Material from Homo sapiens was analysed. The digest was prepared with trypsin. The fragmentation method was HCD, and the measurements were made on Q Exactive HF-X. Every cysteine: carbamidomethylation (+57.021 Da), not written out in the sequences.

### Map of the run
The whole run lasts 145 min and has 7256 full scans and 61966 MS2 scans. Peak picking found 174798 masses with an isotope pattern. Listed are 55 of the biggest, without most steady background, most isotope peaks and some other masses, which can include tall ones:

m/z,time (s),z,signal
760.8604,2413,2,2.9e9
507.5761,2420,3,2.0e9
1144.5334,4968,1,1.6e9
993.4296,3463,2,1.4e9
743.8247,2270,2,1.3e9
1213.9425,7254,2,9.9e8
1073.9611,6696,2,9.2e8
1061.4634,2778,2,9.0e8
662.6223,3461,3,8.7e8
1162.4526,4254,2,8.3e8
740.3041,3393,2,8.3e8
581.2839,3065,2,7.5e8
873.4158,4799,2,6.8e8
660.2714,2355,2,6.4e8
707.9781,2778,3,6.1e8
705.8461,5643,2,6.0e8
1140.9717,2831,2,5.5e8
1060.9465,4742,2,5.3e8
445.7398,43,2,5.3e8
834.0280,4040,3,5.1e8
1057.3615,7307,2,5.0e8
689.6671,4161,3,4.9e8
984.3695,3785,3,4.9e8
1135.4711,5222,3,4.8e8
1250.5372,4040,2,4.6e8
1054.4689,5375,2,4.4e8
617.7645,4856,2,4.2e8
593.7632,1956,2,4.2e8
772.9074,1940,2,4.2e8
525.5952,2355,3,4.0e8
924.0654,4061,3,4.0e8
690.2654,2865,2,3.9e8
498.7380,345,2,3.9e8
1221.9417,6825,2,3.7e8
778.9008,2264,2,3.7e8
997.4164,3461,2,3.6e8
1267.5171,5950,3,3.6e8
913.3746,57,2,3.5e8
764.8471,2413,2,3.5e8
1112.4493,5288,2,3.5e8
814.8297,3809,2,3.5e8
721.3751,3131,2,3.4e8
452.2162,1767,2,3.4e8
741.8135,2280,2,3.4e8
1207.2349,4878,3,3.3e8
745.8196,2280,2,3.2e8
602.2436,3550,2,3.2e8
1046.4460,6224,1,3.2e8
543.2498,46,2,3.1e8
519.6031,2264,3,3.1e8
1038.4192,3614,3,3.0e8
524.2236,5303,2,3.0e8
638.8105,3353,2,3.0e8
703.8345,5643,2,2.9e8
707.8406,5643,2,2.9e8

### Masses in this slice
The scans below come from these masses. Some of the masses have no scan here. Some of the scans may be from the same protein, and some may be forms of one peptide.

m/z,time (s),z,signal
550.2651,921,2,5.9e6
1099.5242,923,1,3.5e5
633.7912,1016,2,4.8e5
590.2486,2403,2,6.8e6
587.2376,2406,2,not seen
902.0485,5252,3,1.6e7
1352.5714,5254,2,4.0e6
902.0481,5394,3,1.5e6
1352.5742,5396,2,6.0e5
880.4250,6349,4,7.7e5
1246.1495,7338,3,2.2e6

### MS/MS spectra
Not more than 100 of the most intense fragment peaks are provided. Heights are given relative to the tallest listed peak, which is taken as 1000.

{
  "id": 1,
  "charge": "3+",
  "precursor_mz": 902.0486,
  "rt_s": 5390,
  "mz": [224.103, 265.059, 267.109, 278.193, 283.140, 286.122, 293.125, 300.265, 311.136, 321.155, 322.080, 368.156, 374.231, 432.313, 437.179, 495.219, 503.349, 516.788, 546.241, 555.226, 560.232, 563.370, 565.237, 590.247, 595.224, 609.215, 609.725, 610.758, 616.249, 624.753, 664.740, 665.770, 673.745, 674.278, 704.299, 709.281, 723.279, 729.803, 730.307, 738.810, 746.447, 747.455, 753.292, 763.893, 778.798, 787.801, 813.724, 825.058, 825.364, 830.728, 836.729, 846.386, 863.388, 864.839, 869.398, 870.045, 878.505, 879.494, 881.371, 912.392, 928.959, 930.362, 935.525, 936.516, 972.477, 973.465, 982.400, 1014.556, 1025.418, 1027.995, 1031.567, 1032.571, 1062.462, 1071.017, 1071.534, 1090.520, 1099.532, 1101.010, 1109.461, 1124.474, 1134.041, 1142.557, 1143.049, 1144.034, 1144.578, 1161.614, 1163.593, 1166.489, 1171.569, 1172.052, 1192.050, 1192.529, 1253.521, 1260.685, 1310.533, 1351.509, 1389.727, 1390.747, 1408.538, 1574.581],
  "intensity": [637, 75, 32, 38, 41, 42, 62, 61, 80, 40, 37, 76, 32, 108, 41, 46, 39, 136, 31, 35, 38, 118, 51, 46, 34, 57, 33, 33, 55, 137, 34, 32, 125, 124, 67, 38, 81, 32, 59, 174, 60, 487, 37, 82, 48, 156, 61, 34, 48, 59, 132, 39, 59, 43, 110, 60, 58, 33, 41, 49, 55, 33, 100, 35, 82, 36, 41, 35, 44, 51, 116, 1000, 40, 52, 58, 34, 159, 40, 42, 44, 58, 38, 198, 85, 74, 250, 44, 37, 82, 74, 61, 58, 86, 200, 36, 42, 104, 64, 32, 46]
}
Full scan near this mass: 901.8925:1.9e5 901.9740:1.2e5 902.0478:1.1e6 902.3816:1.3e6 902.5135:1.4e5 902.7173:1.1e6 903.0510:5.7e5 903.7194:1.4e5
Peaks accounted for:
* 563.370 = y5
* 747.455 = y7 +PS
* 374.231 = y7 2+
* 935.525 = y9 +GM
* 1032.571 = y10 +P
* 516.788 = y10 2+
* 1161.614 = y11 +E
* 1260.685 = y12 +V
* 1389.727 = y13 +E
* 763.893 = y14 2+ +H
* 928.959 = y17 2+ +SGW
* 972.477 = y18 2+ +S
* 846.386 = y24 3+
* 265.059 = b2 +S[Phospho]P
* 322.080 = b3 +G
* 1014.556 = y10-H2O
* 1144.578 = y11-NH3
* 1027.995 = y19-NH3 2+
* 1071.017 = y20-H3PO4 2+
* 1099.532 = y21-H3PO4 2+
* 1143.049 = y22-H3PO4 2+
* 224.103 = b3-H3PO4
* 311.136 = b4-H3PO4
* 368.156 = b5-H3PO4
* 673.745 = b13-H3PO4 2+
* 723.279 = b14-H3PO4 2+
* 1574.581 = b15-H3PO4
* 787.801 = b15-H3PO4 2+
* 864.839 = b17-H3PO4 2+
* 930.362 = b18-H3PO4 2+
* 869.398 = prec-H3PO4 3+
* 267.109 = int(HE)
* 286.122 = int(PGM)
* 495.219 = int(HEVE)
Call: S[Phospho]PGSGS[Phospho]QSSGWHEVEPGMPSPTTLK[Label:2H(4)]
Probability: 95%
Also possible: n/a
Source protein: Nuclear factor 1 A-type (NFIA, Q12857)

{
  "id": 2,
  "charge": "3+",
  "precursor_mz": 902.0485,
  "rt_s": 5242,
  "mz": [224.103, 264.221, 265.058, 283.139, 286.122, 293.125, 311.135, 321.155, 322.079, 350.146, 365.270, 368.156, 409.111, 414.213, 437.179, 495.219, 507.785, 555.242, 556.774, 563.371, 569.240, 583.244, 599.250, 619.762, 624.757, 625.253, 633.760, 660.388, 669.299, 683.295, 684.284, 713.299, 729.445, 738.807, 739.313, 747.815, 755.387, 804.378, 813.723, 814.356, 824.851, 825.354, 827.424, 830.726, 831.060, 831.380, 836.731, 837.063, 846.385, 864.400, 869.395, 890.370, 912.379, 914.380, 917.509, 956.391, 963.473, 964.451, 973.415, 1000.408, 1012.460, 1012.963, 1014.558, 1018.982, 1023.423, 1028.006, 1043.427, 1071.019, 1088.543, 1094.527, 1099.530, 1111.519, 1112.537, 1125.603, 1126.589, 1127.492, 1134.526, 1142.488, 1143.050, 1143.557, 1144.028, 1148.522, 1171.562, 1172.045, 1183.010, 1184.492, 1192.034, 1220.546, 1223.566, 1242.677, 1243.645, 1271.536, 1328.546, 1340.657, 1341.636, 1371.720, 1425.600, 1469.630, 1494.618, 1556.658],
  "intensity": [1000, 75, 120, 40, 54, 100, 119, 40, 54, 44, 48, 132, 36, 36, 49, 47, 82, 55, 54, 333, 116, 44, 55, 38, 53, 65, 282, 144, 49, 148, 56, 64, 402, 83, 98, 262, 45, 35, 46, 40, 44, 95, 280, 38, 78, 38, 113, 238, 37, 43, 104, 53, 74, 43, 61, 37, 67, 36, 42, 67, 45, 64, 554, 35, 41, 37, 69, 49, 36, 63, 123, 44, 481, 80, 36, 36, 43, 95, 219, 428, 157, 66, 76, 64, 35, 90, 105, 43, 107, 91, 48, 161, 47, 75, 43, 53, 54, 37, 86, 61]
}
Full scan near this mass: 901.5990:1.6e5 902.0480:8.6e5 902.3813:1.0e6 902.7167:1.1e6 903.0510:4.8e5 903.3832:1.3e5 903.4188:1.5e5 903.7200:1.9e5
The same precursor as scan 1, but 2 min earlier. A modification may sit on another residue here, which would move the fragments between the two sites. The peaks in common include that scan's b2, b3, y5 and y24 3+.
Peaks accounted for:
* 264.221 = y2 +LK[Label:2H(4)]
* 365.270 = y3 +T
* 563.371 = y5 +PT
* 827.424 = y7 +PS[Phospho]
* 414.213 = y7 2+
* 1112.537 = y10 +PGM
* 556.774 = y10 2+
* 1340.657 = y12 +VE
* 1012.460 = y18 2+
* 1148.522 = y21 2+ +GSQ
* 1192.034 = y22 2+ +S
* 1220.546 = y23 2+ +G
* 846.385 = y24 3+ +P
* 265.058 = b2 +S[Phospho]P
* 322.079 = b3 +G
* 409.111 = b4 +S
* 729.445 = y7-H3PO4
* 917.509 = y9-H3PO4
* 1014.558 = y10-H3PO4
* 1094.527 = y10-H2O
* 507.785 = y10-H3PO4 2+
* 1223.566 = y11-H2O
* 1242.677 = y12-H3PO4
* 1371.720 = y13-H3PO4
* 963.473 = y18-H3PO4 2+
* 1071.019 = y20-H3PO4 2+
* 1099.530 = y21-H3PO4 2+
* 1143.050 = y22-H3PO4 2+
* 1183.010 = y22-H2O 2+
* 1171.562 = y23-H3PO4 2+
* 224.103 = b3-H3PO4
* 311.135 = b4-H3PO4
* 368.156 = b5-H3PO4
* 583.244 = b7-H3PO4
* 1000.408 = b11-H3PO4
* 569.240 = b12-H3PO4 2+
* 633.760 = b13-H3PO4 2+
* 683.295 = b14-H3PO4 2+
* 1494.618 = b15-H3PO4
* 747.815 = b15-H3PO4 2+
* 824.851 = b17-H3PO4 2+
* 890.370 = b18-H3PO4 2+
* 869.395 = prec-H3PO4 3+
* 286.122 = int(PGM)
* 495.219 = int(HEVE)
* 1012.963 = y18 2+ isotope
* 1143.557 = y22-H3PO4 2+ isotope
Call: S[Phospho]PGSGSQSSGWHEVEPGMPS[Phospho]PTTLK[Label:2H(4)]
Probability: 99%
Also possible: n/a
Source protein: Nuclear factor 1 A-type (NFIA, Q12857)

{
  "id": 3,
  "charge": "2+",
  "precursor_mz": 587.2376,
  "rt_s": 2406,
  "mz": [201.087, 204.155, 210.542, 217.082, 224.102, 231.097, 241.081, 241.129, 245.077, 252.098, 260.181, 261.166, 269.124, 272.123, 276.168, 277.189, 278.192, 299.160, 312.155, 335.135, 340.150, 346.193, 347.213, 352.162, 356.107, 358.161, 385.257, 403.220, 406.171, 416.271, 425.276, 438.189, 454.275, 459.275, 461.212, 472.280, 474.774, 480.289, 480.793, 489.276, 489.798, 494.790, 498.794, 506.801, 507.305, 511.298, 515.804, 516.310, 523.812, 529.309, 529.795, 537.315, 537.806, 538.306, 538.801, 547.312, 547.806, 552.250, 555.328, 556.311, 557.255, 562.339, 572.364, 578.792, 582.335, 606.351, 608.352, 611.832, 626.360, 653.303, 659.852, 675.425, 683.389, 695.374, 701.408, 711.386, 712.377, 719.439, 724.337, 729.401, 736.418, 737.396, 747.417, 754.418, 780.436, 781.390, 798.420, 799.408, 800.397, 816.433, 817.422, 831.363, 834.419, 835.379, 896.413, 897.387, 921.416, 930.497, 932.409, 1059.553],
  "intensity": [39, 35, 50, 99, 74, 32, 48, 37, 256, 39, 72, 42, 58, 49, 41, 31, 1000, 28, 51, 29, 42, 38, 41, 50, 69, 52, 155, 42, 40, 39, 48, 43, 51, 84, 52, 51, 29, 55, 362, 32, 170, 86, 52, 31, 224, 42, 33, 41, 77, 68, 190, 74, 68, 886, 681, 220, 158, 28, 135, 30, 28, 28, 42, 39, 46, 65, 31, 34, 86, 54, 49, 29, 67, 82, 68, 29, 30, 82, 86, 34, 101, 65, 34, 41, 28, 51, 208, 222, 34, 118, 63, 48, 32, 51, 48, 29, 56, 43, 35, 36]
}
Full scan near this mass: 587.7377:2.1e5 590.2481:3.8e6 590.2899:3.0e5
Peaks accounted for:
* 385.257 = y3 +PIR
* 552.250 = y4 +S[Phospho]
* 653.303 = y5 +T
* 724.337 = y6 +A
* 454.275 = y4-H3PO4
* 555.328 = y5-H3PO4
* 626.360 = y6-H3PO4
* 754.418 = y7-H3PO4
* 835.379 = y7-NH3
* 921.416 = y8-H3PO4
* 461.212 = y8-H3PO4 2+
* 224.102 = b3-H3PO4
* 352.162 = b4-H3PO4
Call: GPS[Phospho]QATS[Phospho]PIR
Probability: 80%
Also possible: GPS[Phospho]QAT[Phospho]SPIR 5%
Source protein: [F-actin]-monooxygenase MICAL3 (MICAL3, Q7RTP6)

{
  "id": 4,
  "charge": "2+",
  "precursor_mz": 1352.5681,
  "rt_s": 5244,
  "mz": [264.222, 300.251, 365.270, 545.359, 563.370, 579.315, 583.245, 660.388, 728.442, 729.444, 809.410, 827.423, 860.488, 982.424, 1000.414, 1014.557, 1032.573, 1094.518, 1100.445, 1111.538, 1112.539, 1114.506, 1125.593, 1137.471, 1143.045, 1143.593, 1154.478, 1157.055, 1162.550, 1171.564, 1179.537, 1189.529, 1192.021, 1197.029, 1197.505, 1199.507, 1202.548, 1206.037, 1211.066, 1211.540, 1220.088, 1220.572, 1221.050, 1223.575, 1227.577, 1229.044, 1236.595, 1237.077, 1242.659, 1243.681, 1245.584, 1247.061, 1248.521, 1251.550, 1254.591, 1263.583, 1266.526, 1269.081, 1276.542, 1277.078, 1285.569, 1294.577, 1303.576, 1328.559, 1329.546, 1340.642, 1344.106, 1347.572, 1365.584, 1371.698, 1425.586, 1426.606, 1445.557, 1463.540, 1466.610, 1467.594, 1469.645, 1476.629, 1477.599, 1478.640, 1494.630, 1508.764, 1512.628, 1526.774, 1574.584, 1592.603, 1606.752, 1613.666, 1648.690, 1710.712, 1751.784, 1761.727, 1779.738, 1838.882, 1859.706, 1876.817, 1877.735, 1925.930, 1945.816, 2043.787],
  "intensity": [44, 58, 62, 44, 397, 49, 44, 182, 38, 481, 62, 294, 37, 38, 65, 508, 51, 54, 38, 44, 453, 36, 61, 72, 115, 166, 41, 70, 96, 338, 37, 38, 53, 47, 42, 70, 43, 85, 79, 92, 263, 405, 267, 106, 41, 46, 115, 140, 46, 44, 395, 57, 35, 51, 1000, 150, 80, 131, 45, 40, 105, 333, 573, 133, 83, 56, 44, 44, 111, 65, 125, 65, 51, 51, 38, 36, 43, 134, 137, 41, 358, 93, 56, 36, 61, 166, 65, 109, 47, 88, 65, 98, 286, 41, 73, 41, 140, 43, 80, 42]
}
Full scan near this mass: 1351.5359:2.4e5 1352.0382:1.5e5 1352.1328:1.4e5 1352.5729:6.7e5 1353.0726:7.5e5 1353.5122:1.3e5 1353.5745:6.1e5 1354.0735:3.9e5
Same neutral mass as scan 2, in a different charge state and at about the same time. Shared peaks include scan 2's y2, y3, y5, y7, y10 and y12.
Peaks accounted for:
* 264.222 = y2 +LK[Label:2H(4)]
* 365.270 = y3 +T
* 563.370 = y5 +PT
* 827.423 = y7 +PS[Phospho]
* 1112.539 = y10 +PGM
* 1340.642 = y12 +VE
* 1606.752 = y14 +HE
* 1269.081 = y24 2+
* 1592.603 = b15
* 1877.735 = b18 +PGM
* 545.359 = y5-H2O
* 729.444 = y7-H3PO4
* 809.410 = y7-H2O
* 860.488 = y8-H3PO4
* 1014.557 = y10-H3PO4
* 1094.518 = y10-H2O
* 1143.593 = y11-H3PO4
* 1223.575 = y11-H2O
* 1508.764 = y14-H3PO4
* 1925.930 = y18-H3PO4
* 1143.045 = y22-H3PO4 2+
* 1171.564 = y23-H3PO4 2+
* 1211.540 = y23-H2O 2+
* 1220.088 = y24-H3PO4 2+
* 583.245 = b7-H3PO4
* 1000.414 = b11-H3PO4
* 1137.471 = b12-H3PO4
* 1266.526 = b13-H3PO4
* 1365.584 = b14-H3PO4
* 1445.557 = b14-H2O
* 1494.630 = b15-H3PO4
* 1574.584 = b15-H2O
* 1648.690 = b17-H3PO4
* 1779.738 = b18-H3PO4
* 1859.706 = b18-H2O
* 2043.787 = b20-H3PO4
* 1303.576 = prec-H3PO4 2+
Call: S[Phospho]PGSGSQSSGWHEVEPGMPS[Phospho]PTTLK[Label:2H(4)]
Probability: 99%
Also possible: n/a
Source protein: Nuclear factor 1 A-type (NFIA, Q12857)

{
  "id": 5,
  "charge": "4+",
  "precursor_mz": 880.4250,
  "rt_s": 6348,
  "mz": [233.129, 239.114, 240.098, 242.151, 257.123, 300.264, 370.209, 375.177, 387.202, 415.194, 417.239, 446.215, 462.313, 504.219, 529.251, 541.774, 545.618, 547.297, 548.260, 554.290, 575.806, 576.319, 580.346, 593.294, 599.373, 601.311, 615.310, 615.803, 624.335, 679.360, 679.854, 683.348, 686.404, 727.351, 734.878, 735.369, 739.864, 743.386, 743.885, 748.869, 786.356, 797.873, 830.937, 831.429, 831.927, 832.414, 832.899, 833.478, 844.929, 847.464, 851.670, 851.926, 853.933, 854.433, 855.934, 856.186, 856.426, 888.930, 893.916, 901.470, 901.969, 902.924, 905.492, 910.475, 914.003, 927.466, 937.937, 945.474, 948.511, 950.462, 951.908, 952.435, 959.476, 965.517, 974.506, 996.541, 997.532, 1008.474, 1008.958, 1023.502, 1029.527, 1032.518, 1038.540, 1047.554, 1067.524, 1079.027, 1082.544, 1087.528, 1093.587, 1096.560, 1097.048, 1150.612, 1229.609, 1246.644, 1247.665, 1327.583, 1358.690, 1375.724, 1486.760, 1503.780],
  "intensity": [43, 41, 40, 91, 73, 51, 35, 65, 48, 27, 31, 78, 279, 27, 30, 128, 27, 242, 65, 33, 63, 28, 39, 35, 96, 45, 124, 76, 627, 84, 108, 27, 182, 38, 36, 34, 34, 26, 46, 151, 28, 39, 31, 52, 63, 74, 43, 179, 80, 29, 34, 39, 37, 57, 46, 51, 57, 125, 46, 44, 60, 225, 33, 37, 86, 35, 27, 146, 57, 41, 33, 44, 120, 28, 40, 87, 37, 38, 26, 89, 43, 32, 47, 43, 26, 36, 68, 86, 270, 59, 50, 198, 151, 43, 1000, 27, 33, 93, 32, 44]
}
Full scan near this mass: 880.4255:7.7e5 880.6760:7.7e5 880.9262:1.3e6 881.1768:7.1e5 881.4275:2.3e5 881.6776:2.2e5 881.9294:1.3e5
Peaks accounted for:
* 462.313 = y4
* 599.373 = y5 +H
* 686.404 = y6 +S
* 833.478 = y7 +F
* 417.239 = y7 2+
* 996.541 = y8 +Y
* 1093.587 = y9 +P
* 547.297 = y9 2+
* 1150.612 = y10 +G
* 575.806 = y10 2+
* 1247.665 = y11 +P
* 624.335 = y11 2+
* 1375.724 = y12 +Q
* 1503.780 = y13 +Q
* 914.003 = y16 2+ +PII
* 1096.560 = y19 2+ +PTS[Phospho]
* 1327.583 = b12
* 951.908 = b17 2+
* 1358.690 = y12-NH3
* 679.360 = y12-H2O 2+
* 679.854 = y12-NH3 2+
* 1486.760 = y13-NH3
* 743.386 = y13-H2O 2+
* 743.885 = y13-NH3 2+
* 905.492 = y16-NH3 2+
* 948.511 = y17-H3PO4 2+
* 1047.554 = y19-H3PO4 2+
* 375.177 = b4-H3PO4
* 446.215 = b5-H3PO4
* 945.474 = b10-H3PO4
* 1082.544 = b11-H3PO4
* 541.774 = b11-H3PO4 2+
* 1229.609 = b12-H3PO4
* 615.310 = b12-H3PO4 2+
* 902.924 = b17-H3PO4 2+
* 959.476 = b18-H3PO4 2+
* 1023.502 = b19-H3PO4 2+
* 1087.528 = b20-H3PO4 2+
* 855.934 = prec-H3PO4 4+
* 242.151 = int(IQ)
* 257.123 = int(QQ)
* 370.209 = int(IQQ)
* 580.346 = int(PIIQQ)
* 683.348 = int(PSTLHF)
* 856.186 = prec-H3PO4 4+ isotope
Call: AS[Phospho]PHATPSTLHFPTS[Phospho]PIIQQPGPYFSHPAIR[Label:13C(6)]
Probability: 85%
Also possible: ASPHAT[Phospho]PSTLHFPTS[Phospho]PIIQQPGPYFSHPAIR[Label:13C(6)] 10%
Source protein: Nuclear factor 1 A-type (NFIA, Q12857)

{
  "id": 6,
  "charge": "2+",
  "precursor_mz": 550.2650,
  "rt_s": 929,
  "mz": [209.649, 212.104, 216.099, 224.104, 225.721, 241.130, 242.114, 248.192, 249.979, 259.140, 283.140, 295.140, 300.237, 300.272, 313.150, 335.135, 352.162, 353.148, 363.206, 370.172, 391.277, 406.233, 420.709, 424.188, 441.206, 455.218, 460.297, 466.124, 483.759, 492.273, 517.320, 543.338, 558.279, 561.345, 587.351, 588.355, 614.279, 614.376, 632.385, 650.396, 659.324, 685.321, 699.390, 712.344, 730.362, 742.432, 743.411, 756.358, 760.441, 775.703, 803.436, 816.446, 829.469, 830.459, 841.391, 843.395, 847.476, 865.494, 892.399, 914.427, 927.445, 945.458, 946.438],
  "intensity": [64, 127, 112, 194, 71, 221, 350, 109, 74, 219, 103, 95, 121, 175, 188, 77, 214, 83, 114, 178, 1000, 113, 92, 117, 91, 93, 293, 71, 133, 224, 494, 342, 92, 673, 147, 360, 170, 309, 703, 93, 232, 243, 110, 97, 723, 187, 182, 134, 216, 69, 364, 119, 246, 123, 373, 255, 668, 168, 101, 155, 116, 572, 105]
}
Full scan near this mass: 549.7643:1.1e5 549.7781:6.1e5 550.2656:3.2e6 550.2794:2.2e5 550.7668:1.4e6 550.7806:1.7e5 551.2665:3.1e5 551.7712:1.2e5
Peaks accounted for:
* 391.277 = y3 +PIR[Label:13C(6)]
* 558.279 = y4 +S[Phospho]
* 659.324 = y5 +T
* 730.362 = y6 +A
* 945.458 = y8 +SQ
* 242.114 = b3 +GPS
* 370.172 = b4 +Q
* 441.206 = b5 +A
* 460.297 = y4-H3PO4
* 561.345 = y5-H3PO4
* 632.385 = y6-H3PO4
* 712.344 = y6-H2O
* 760.441 = y7-H3PO4
* 841.391 = y7-NH3
* 420.709 = y7-H2O 2+
* 847.476 = y8-H3PO4
* 927.445 = y8-H2O
* 224.104 = b3-H2O
* 352.162 = b4-H2O
* 353.148 = b4-NH3
* 424.188 = b5-NH3
* 216.099 = int(SQ)
* 295.140 = int(PSQ-H2O)
* 313.150 = int(PSQ)
Call: GPSQATS[Phospho]PIR[Label:13C(6)]
Probability: 99%
Also possible: n/a
Source protein: [F-actin]-monooxygenase MICAL3 (MICAL3, Q7RTP6)

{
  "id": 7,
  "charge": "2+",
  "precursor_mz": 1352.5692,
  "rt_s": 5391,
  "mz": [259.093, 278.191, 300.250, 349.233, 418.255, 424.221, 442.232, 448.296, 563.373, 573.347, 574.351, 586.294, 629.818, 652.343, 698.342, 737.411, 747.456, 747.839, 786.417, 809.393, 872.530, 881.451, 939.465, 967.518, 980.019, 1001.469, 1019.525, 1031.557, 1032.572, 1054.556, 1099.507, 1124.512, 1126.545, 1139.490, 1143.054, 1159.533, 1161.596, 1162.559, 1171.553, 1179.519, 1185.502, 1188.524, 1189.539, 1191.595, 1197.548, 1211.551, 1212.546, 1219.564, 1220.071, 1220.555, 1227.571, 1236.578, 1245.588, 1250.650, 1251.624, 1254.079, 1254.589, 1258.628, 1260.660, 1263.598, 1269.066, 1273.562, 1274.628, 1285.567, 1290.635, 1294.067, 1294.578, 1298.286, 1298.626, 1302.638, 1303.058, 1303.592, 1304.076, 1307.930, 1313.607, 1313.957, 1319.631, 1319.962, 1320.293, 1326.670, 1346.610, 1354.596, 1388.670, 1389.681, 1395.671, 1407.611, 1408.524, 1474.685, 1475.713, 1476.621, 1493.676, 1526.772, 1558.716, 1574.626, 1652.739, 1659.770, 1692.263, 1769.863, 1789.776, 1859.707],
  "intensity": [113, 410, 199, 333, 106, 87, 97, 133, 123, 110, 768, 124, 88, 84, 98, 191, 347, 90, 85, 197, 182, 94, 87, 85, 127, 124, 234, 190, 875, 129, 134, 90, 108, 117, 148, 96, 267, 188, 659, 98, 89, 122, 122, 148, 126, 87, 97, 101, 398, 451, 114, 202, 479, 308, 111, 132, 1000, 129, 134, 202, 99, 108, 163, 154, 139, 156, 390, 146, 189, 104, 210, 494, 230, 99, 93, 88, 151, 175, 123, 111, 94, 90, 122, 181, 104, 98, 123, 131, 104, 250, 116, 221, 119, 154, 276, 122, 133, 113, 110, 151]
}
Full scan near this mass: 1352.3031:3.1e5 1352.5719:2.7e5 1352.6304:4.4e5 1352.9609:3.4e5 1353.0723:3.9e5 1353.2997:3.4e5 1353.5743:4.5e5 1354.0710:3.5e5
Peaks accounted for:
* 563.373 = y5
* 747.456 = y7 +PS
* 1032.572 = y10 +PGM
* 1161.596 = y11 +E
* 1260.660 = y12 +V
* 1526.772 = y14 +HE
* 1769.863 = y16 +GW
* 1220.555 = y23 2+
* 1269.066 = y24 2+ +P
* 1099.507 = y21-H2O 2+
* 1143.054 = y22-H3PO4 2+
* 1171.553 = y23-H3PO4 2+
* 1211.551 = y23-H2O 2+
* 1220.071 = y24-H3PO4 2+
* 1859.707 = b18-H3PO4
* 1303.592 = prec-H3PO4 2+
Call: S[Phospho]PGS[Phospho]GSQSSGWHEVEPGMPSPTTLK[Label:2H(4)]
Probability: 35%
Also possible: S[Phospho]PGSGS[Phospho]QSSGWHEVEPGMPSPTTLK[Label:2H(4)] 30%; S[Phospho]PGSGSQS[Phospho]SGWHEVEPGMPSPTTLK[Label:2H(4)] 15%; S[Phospho]PGSGSQSS[Phospho]GWHEVEPGMPSPTTLK[Label:2H(4)] 10%
Source protein: Nuclear factor 1 A-type (NFIA, Q12857)

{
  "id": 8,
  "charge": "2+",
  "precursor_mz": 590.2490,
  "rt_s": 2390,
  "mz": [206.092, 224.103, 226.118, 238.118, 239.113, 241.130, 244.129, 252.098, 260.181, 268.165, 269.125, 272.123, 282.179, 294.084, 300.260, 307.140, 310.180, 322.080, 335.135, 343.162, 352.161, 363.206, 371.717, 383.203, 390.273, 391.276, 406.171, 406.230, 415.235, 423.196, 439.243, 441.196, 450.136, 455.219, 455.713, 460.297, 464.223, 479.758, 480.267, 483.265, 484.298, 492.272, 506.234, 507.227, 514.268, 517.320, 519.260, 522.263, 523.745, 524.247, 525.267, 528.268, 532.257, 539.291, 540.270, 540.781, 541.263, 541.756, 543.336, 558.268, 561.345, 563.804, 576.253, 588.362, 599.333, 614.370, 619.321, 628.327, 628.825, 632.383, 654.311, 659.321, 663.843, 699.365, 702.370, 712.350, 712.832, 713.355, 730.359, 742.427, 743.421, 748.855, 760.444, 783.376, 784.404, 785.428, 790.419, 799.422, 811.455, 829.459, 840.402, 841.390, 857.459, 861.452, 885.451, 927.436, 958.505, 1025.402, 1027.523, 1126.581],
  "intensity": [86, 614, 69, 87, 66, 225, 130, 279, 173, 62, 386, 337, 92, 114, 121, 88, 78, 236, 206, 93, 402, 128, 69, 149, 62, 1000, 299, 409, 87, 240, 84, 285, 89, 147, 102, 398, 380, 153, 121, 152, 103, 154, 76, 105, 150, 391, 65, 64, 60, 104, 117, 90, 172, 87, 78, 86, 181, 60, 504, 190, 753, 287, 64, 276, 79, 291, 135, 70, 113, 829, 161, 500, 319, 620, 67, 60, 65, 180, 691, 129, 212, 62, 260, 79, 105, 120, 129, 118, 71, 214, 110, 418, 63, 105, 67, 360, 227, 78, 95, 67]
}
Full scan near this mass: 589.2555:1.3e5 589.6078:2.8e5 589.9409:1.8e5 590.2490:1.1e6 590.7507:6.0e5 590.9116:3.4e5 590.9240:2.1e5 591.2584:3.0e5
Relative to scan 6, this peptide measures about 79.97 Da heavier. The peaks in common include that scan's y3, y4, y5 and y6. Moved by the same mass: that scan's b3 to 322.080, b4 to 450.136.
Peaks accounted for:
* 391.276 = y3 +PIR[Label:13C(6)]
* 558.268 = y4 +S[Phospho]
* 659.321 = y5 +T
* 730.359 = y6 +A
* 1025.402 = y8 +S[Phospho]Q
* 322.080 = b3 +GPS[Phospho]
* 450.136 = b4 +Q
* 460.297 = y4-H3PO4
* 540.270 = y4-H2O
* 561.345 = y5-H3PO4
* 632.383 = y6-H3PO4
* 712.350 = y6-H2O
* 760.444 = y7-H3PO4
* 840.402 = y7-H2O
* 841.390 = y7-NH3
* 927.436 = y8-H3PO4
* 464.223 = y8-H3PO4 2+
* 224.103 = b3-H3PO4
* 352.161 = b4-H3PO4
* 423.196 = b5-H3PO4
* 524.247 = b6-H3PO4
* 294.084 = a3
* 541.263 = prec-H3PO4 2+
Call: GPS[Phospho]QATS[Phospho]PIR[Label:13C(6)]
Probability: 99%
Also possible: n/a
Source protein: [F-actin]-monooxygenase MICAL3 (MICAL3, Q7RTP6)

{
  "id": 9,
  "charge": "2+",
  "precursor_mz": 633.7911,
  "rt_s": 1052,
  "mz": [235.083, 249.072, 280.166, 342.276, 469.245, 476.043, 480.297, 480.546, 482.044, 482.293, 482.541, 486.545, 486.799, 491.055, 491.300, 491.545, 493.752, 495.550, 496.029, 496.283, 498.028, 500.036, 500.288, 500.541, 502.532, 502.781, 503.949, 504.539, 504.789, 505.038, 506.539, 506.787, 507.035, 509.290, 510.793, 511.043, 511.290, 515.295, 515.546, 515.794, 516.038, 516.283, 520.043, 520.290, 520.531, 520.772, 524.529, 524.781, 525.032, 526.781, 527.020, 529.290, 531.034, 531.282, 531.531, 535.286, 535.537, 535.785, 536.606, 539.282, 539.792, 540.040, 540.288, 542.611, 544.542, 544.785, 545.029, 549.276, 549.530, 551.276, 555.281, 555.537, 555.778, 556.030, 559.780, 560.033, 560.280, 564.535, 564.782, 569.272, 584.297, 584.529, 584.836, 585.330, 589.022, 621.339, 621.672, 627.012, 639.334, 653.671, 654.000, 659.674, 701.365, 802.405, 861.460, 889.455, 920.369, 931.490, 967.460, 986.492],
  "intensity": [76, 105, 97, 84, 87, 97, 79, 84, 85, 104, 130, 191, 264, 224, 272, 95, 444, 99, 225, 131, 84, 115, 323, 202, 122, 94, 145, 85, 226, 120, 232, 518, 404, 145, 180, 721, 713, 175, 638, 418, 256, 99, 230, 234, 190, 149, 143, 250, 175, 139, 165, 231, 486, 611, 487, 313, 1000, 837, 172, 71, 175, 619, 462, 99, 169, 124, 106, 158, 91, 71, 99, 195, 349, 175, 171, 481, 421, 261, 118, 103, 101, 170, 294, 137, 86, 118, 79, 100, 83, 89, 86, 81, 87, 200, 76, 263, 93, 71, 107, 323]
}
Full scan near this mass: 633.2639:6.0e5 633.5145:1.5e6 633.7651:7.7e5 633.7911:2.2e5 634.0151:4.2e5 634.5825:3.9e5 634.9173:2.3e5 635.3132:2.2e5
Peaks accounted for:
* 701.365 = y7
* 802.405 = y8 +T
* 889.455 = y9 +S
* 986.492 = y10 +P
* 493.752 = y10 2+
* 509.290 = y5-H2O
* 280.166 = b3-H3PO4
* 555.281 = b6-H3PO4
Call: S[Phospho]LPSTSSTSSTK[Label:2H(4)]
Probability: 75%
Also possible: n/a
Source protein: Nuclear factor 1 A-type (NFIA, Q12857), if the peptide is right

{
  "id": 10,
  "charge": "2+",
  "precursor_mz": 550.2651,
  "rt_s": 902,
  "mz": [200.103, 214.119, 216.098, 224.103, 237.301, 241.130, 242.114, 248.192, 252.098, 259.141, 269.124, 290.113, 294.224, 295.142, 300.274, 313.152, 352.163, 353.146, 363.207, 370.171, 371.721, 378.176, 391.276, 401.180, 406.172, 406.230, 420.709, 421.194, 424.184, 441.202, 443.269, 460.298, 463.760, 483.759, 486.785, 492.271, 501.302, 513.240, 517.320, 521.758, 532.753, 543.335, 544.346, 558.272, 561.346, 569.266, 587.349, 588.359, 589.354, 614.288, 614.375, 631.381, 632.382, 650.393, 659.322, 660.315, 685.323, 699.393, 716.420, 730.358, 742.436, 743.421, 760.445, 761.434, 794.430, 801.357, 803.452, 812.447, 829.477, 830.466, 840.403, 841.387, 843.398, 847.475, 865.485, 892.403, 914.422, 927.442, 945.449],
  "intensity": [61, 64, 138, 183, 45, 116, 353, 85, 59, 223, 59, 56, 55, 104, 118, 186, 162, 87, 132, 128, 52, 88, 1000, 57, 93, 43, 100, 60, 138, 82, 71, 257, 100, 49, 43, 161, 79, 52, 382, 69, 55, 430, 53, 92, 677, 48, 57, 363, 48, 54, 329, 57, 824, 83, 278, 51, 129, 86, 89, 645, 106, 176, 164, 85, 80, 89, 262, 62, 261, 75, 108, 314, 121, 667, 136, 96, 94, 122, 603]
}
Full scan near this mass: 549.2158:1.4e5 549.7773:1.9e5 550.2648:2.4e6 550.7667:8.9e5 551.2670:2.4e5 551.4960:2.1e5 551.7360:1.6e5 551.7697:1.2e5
Same precursor as scan 6 and at about the same time. Recurring here: scan 6's b3, b4, y3, y4, y5, y6 and y8.
Peaks accounted for:
* 294.224 = y2 +IR[Label:13C(6)]
* 391.276 = y3 +P
* 558.272 = y4 +S[Phospho]
* 659.322 = y5 +T
* 730.358 = y6 +A
* 945.449 = y8 +SQ
* 521.758 = y9 2+ +P
* 242.114 = b3 +GPS
* 370.171 = b4 +Q
* 460.298 = y4-H3PO4
* 561.346 = y5-H3PO4
* 632.382 = y6-H3PO4
* 760.445 = y7-H3PO4
* 840.403 = y7-H2O
* 841.387 = y7-NH3
* 420.709 = y7-H2O 2+
* 847.475 = y8-H3PO4
* 927.442 = y8-H2O
* 513.240 = y9-NH3 2+
* 224.103 = b3-H2O
* 352.163 = b4-H2O
* 353.146 = b4-NH3
* 424.184 = b5-NH3
* 214.119 = a3
* 200.103 = int(QA)
* 216.098 = int(SQ)
* 295.142 = int(PSQ-H2O)
* 313.152 = int(PSQ)
Call: GPSQATS[Phospho]PIR[Label:13C(6)]
Probability: 99%
Also possible: n/a
Source protein: [F-actin]-monooxygenase MICAL3 (MICAL3, Q7RTP6)

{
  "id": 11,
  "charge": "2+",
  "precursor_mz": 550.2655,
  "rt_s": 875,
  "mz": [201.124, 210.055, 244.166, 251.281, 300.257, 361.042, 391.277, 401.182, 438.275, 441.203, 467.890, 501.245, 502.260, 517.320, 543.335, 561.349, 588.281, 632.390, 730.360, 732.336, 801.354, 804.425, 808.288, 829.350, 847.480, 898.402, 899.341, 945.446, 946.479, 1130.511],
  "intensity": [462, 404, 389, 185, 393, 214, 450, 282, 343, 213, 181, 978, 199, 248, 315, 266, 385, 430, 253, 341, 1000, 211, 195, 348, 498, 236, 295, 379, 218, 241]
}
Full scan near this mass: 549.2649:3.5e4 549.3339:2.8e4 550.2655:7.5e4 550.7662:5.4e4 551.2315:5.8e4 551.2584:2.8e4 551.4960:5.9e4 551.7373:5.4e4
The same precursor as scan 10 and at about the same time. Recurring here: that scan's y3, y6 and y8.
Peaks accounted for:
* 391.277 = y3 +PIR[Label:13C(6)]
* 730.360 = y6 +ATS[Phospho]
* 945.446 = y8 +SQ
* 441.203 = b5
* 561.349 = y5-H3PO4
* 632.390 = y6-H3PO4
* 847.480 = y8-H3PO4
Call: GPSQATS[Phospho]PIR[Label:13C(6)]
Probability: 60%
Also possible: GPSQAT[Phospho]SPIR[Label:13C(6)] 25%
Source protein: [F-actin]-monooxygenase MICAL3 (MICAL3, Q7RTP6)

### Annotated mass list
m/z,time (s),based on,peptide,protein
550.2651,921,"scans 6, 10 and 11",GPSQATS[Phospho]PIR[Label:13C(6)],MICAL3
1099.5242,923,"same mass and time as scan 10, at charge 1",GPSQATS[Phospho]PIR[Label:13C(6)],MICAL3
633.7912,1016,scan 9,S[Phospho]LPSTSSTSSTK[Label:2H(4)] (uncertain),"NFIA, if the peptide is right"
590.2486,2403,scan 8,GPS[Phospho]QATS[Phospho]PIR[Label:13C(6)],MICAL3
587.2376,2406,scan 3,GPS[Phospho]QATS[Phospho]PIR (site uncertain),MICAL3
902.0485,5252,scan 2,S[Phospho]PGSGSQSSGWHEVEPGMPS[Phospho]PTTLK[Label:2H(4)],NFIA
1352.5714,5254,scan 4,S[Phospho]PGSGSQSSGWHEVEPGMPS[Phospho]PTTLK[Label:2H(4)],NFIA
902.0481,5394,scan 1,S[Phospho]PGSGS[Phospho]QSSGWHEVEPGMPSPTTLK[Label:2H(4)],NFIA
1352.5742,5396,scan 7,S[Phospho]PGS[Phospho]GSQSSGWHEVEPGMPSPTTLK[Label:2H(4)] (site uncertain),NFIA
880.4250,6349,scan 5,AS[Phospho]PHATPSTLHFPTS[Phospho]PIIQQPGPYFSHPAIR[Label:13C(6)] (site uncertain),NFIA
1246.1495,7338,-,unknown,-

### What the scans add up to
- Scans 1, 2, 4, 5 and 7: 2 peptides of Nuclear factor 1 A-type (NFIA, Q12857). These scans cover residues 300-324 and 359-389 of its 509 residues. Scan 9 may belong here too.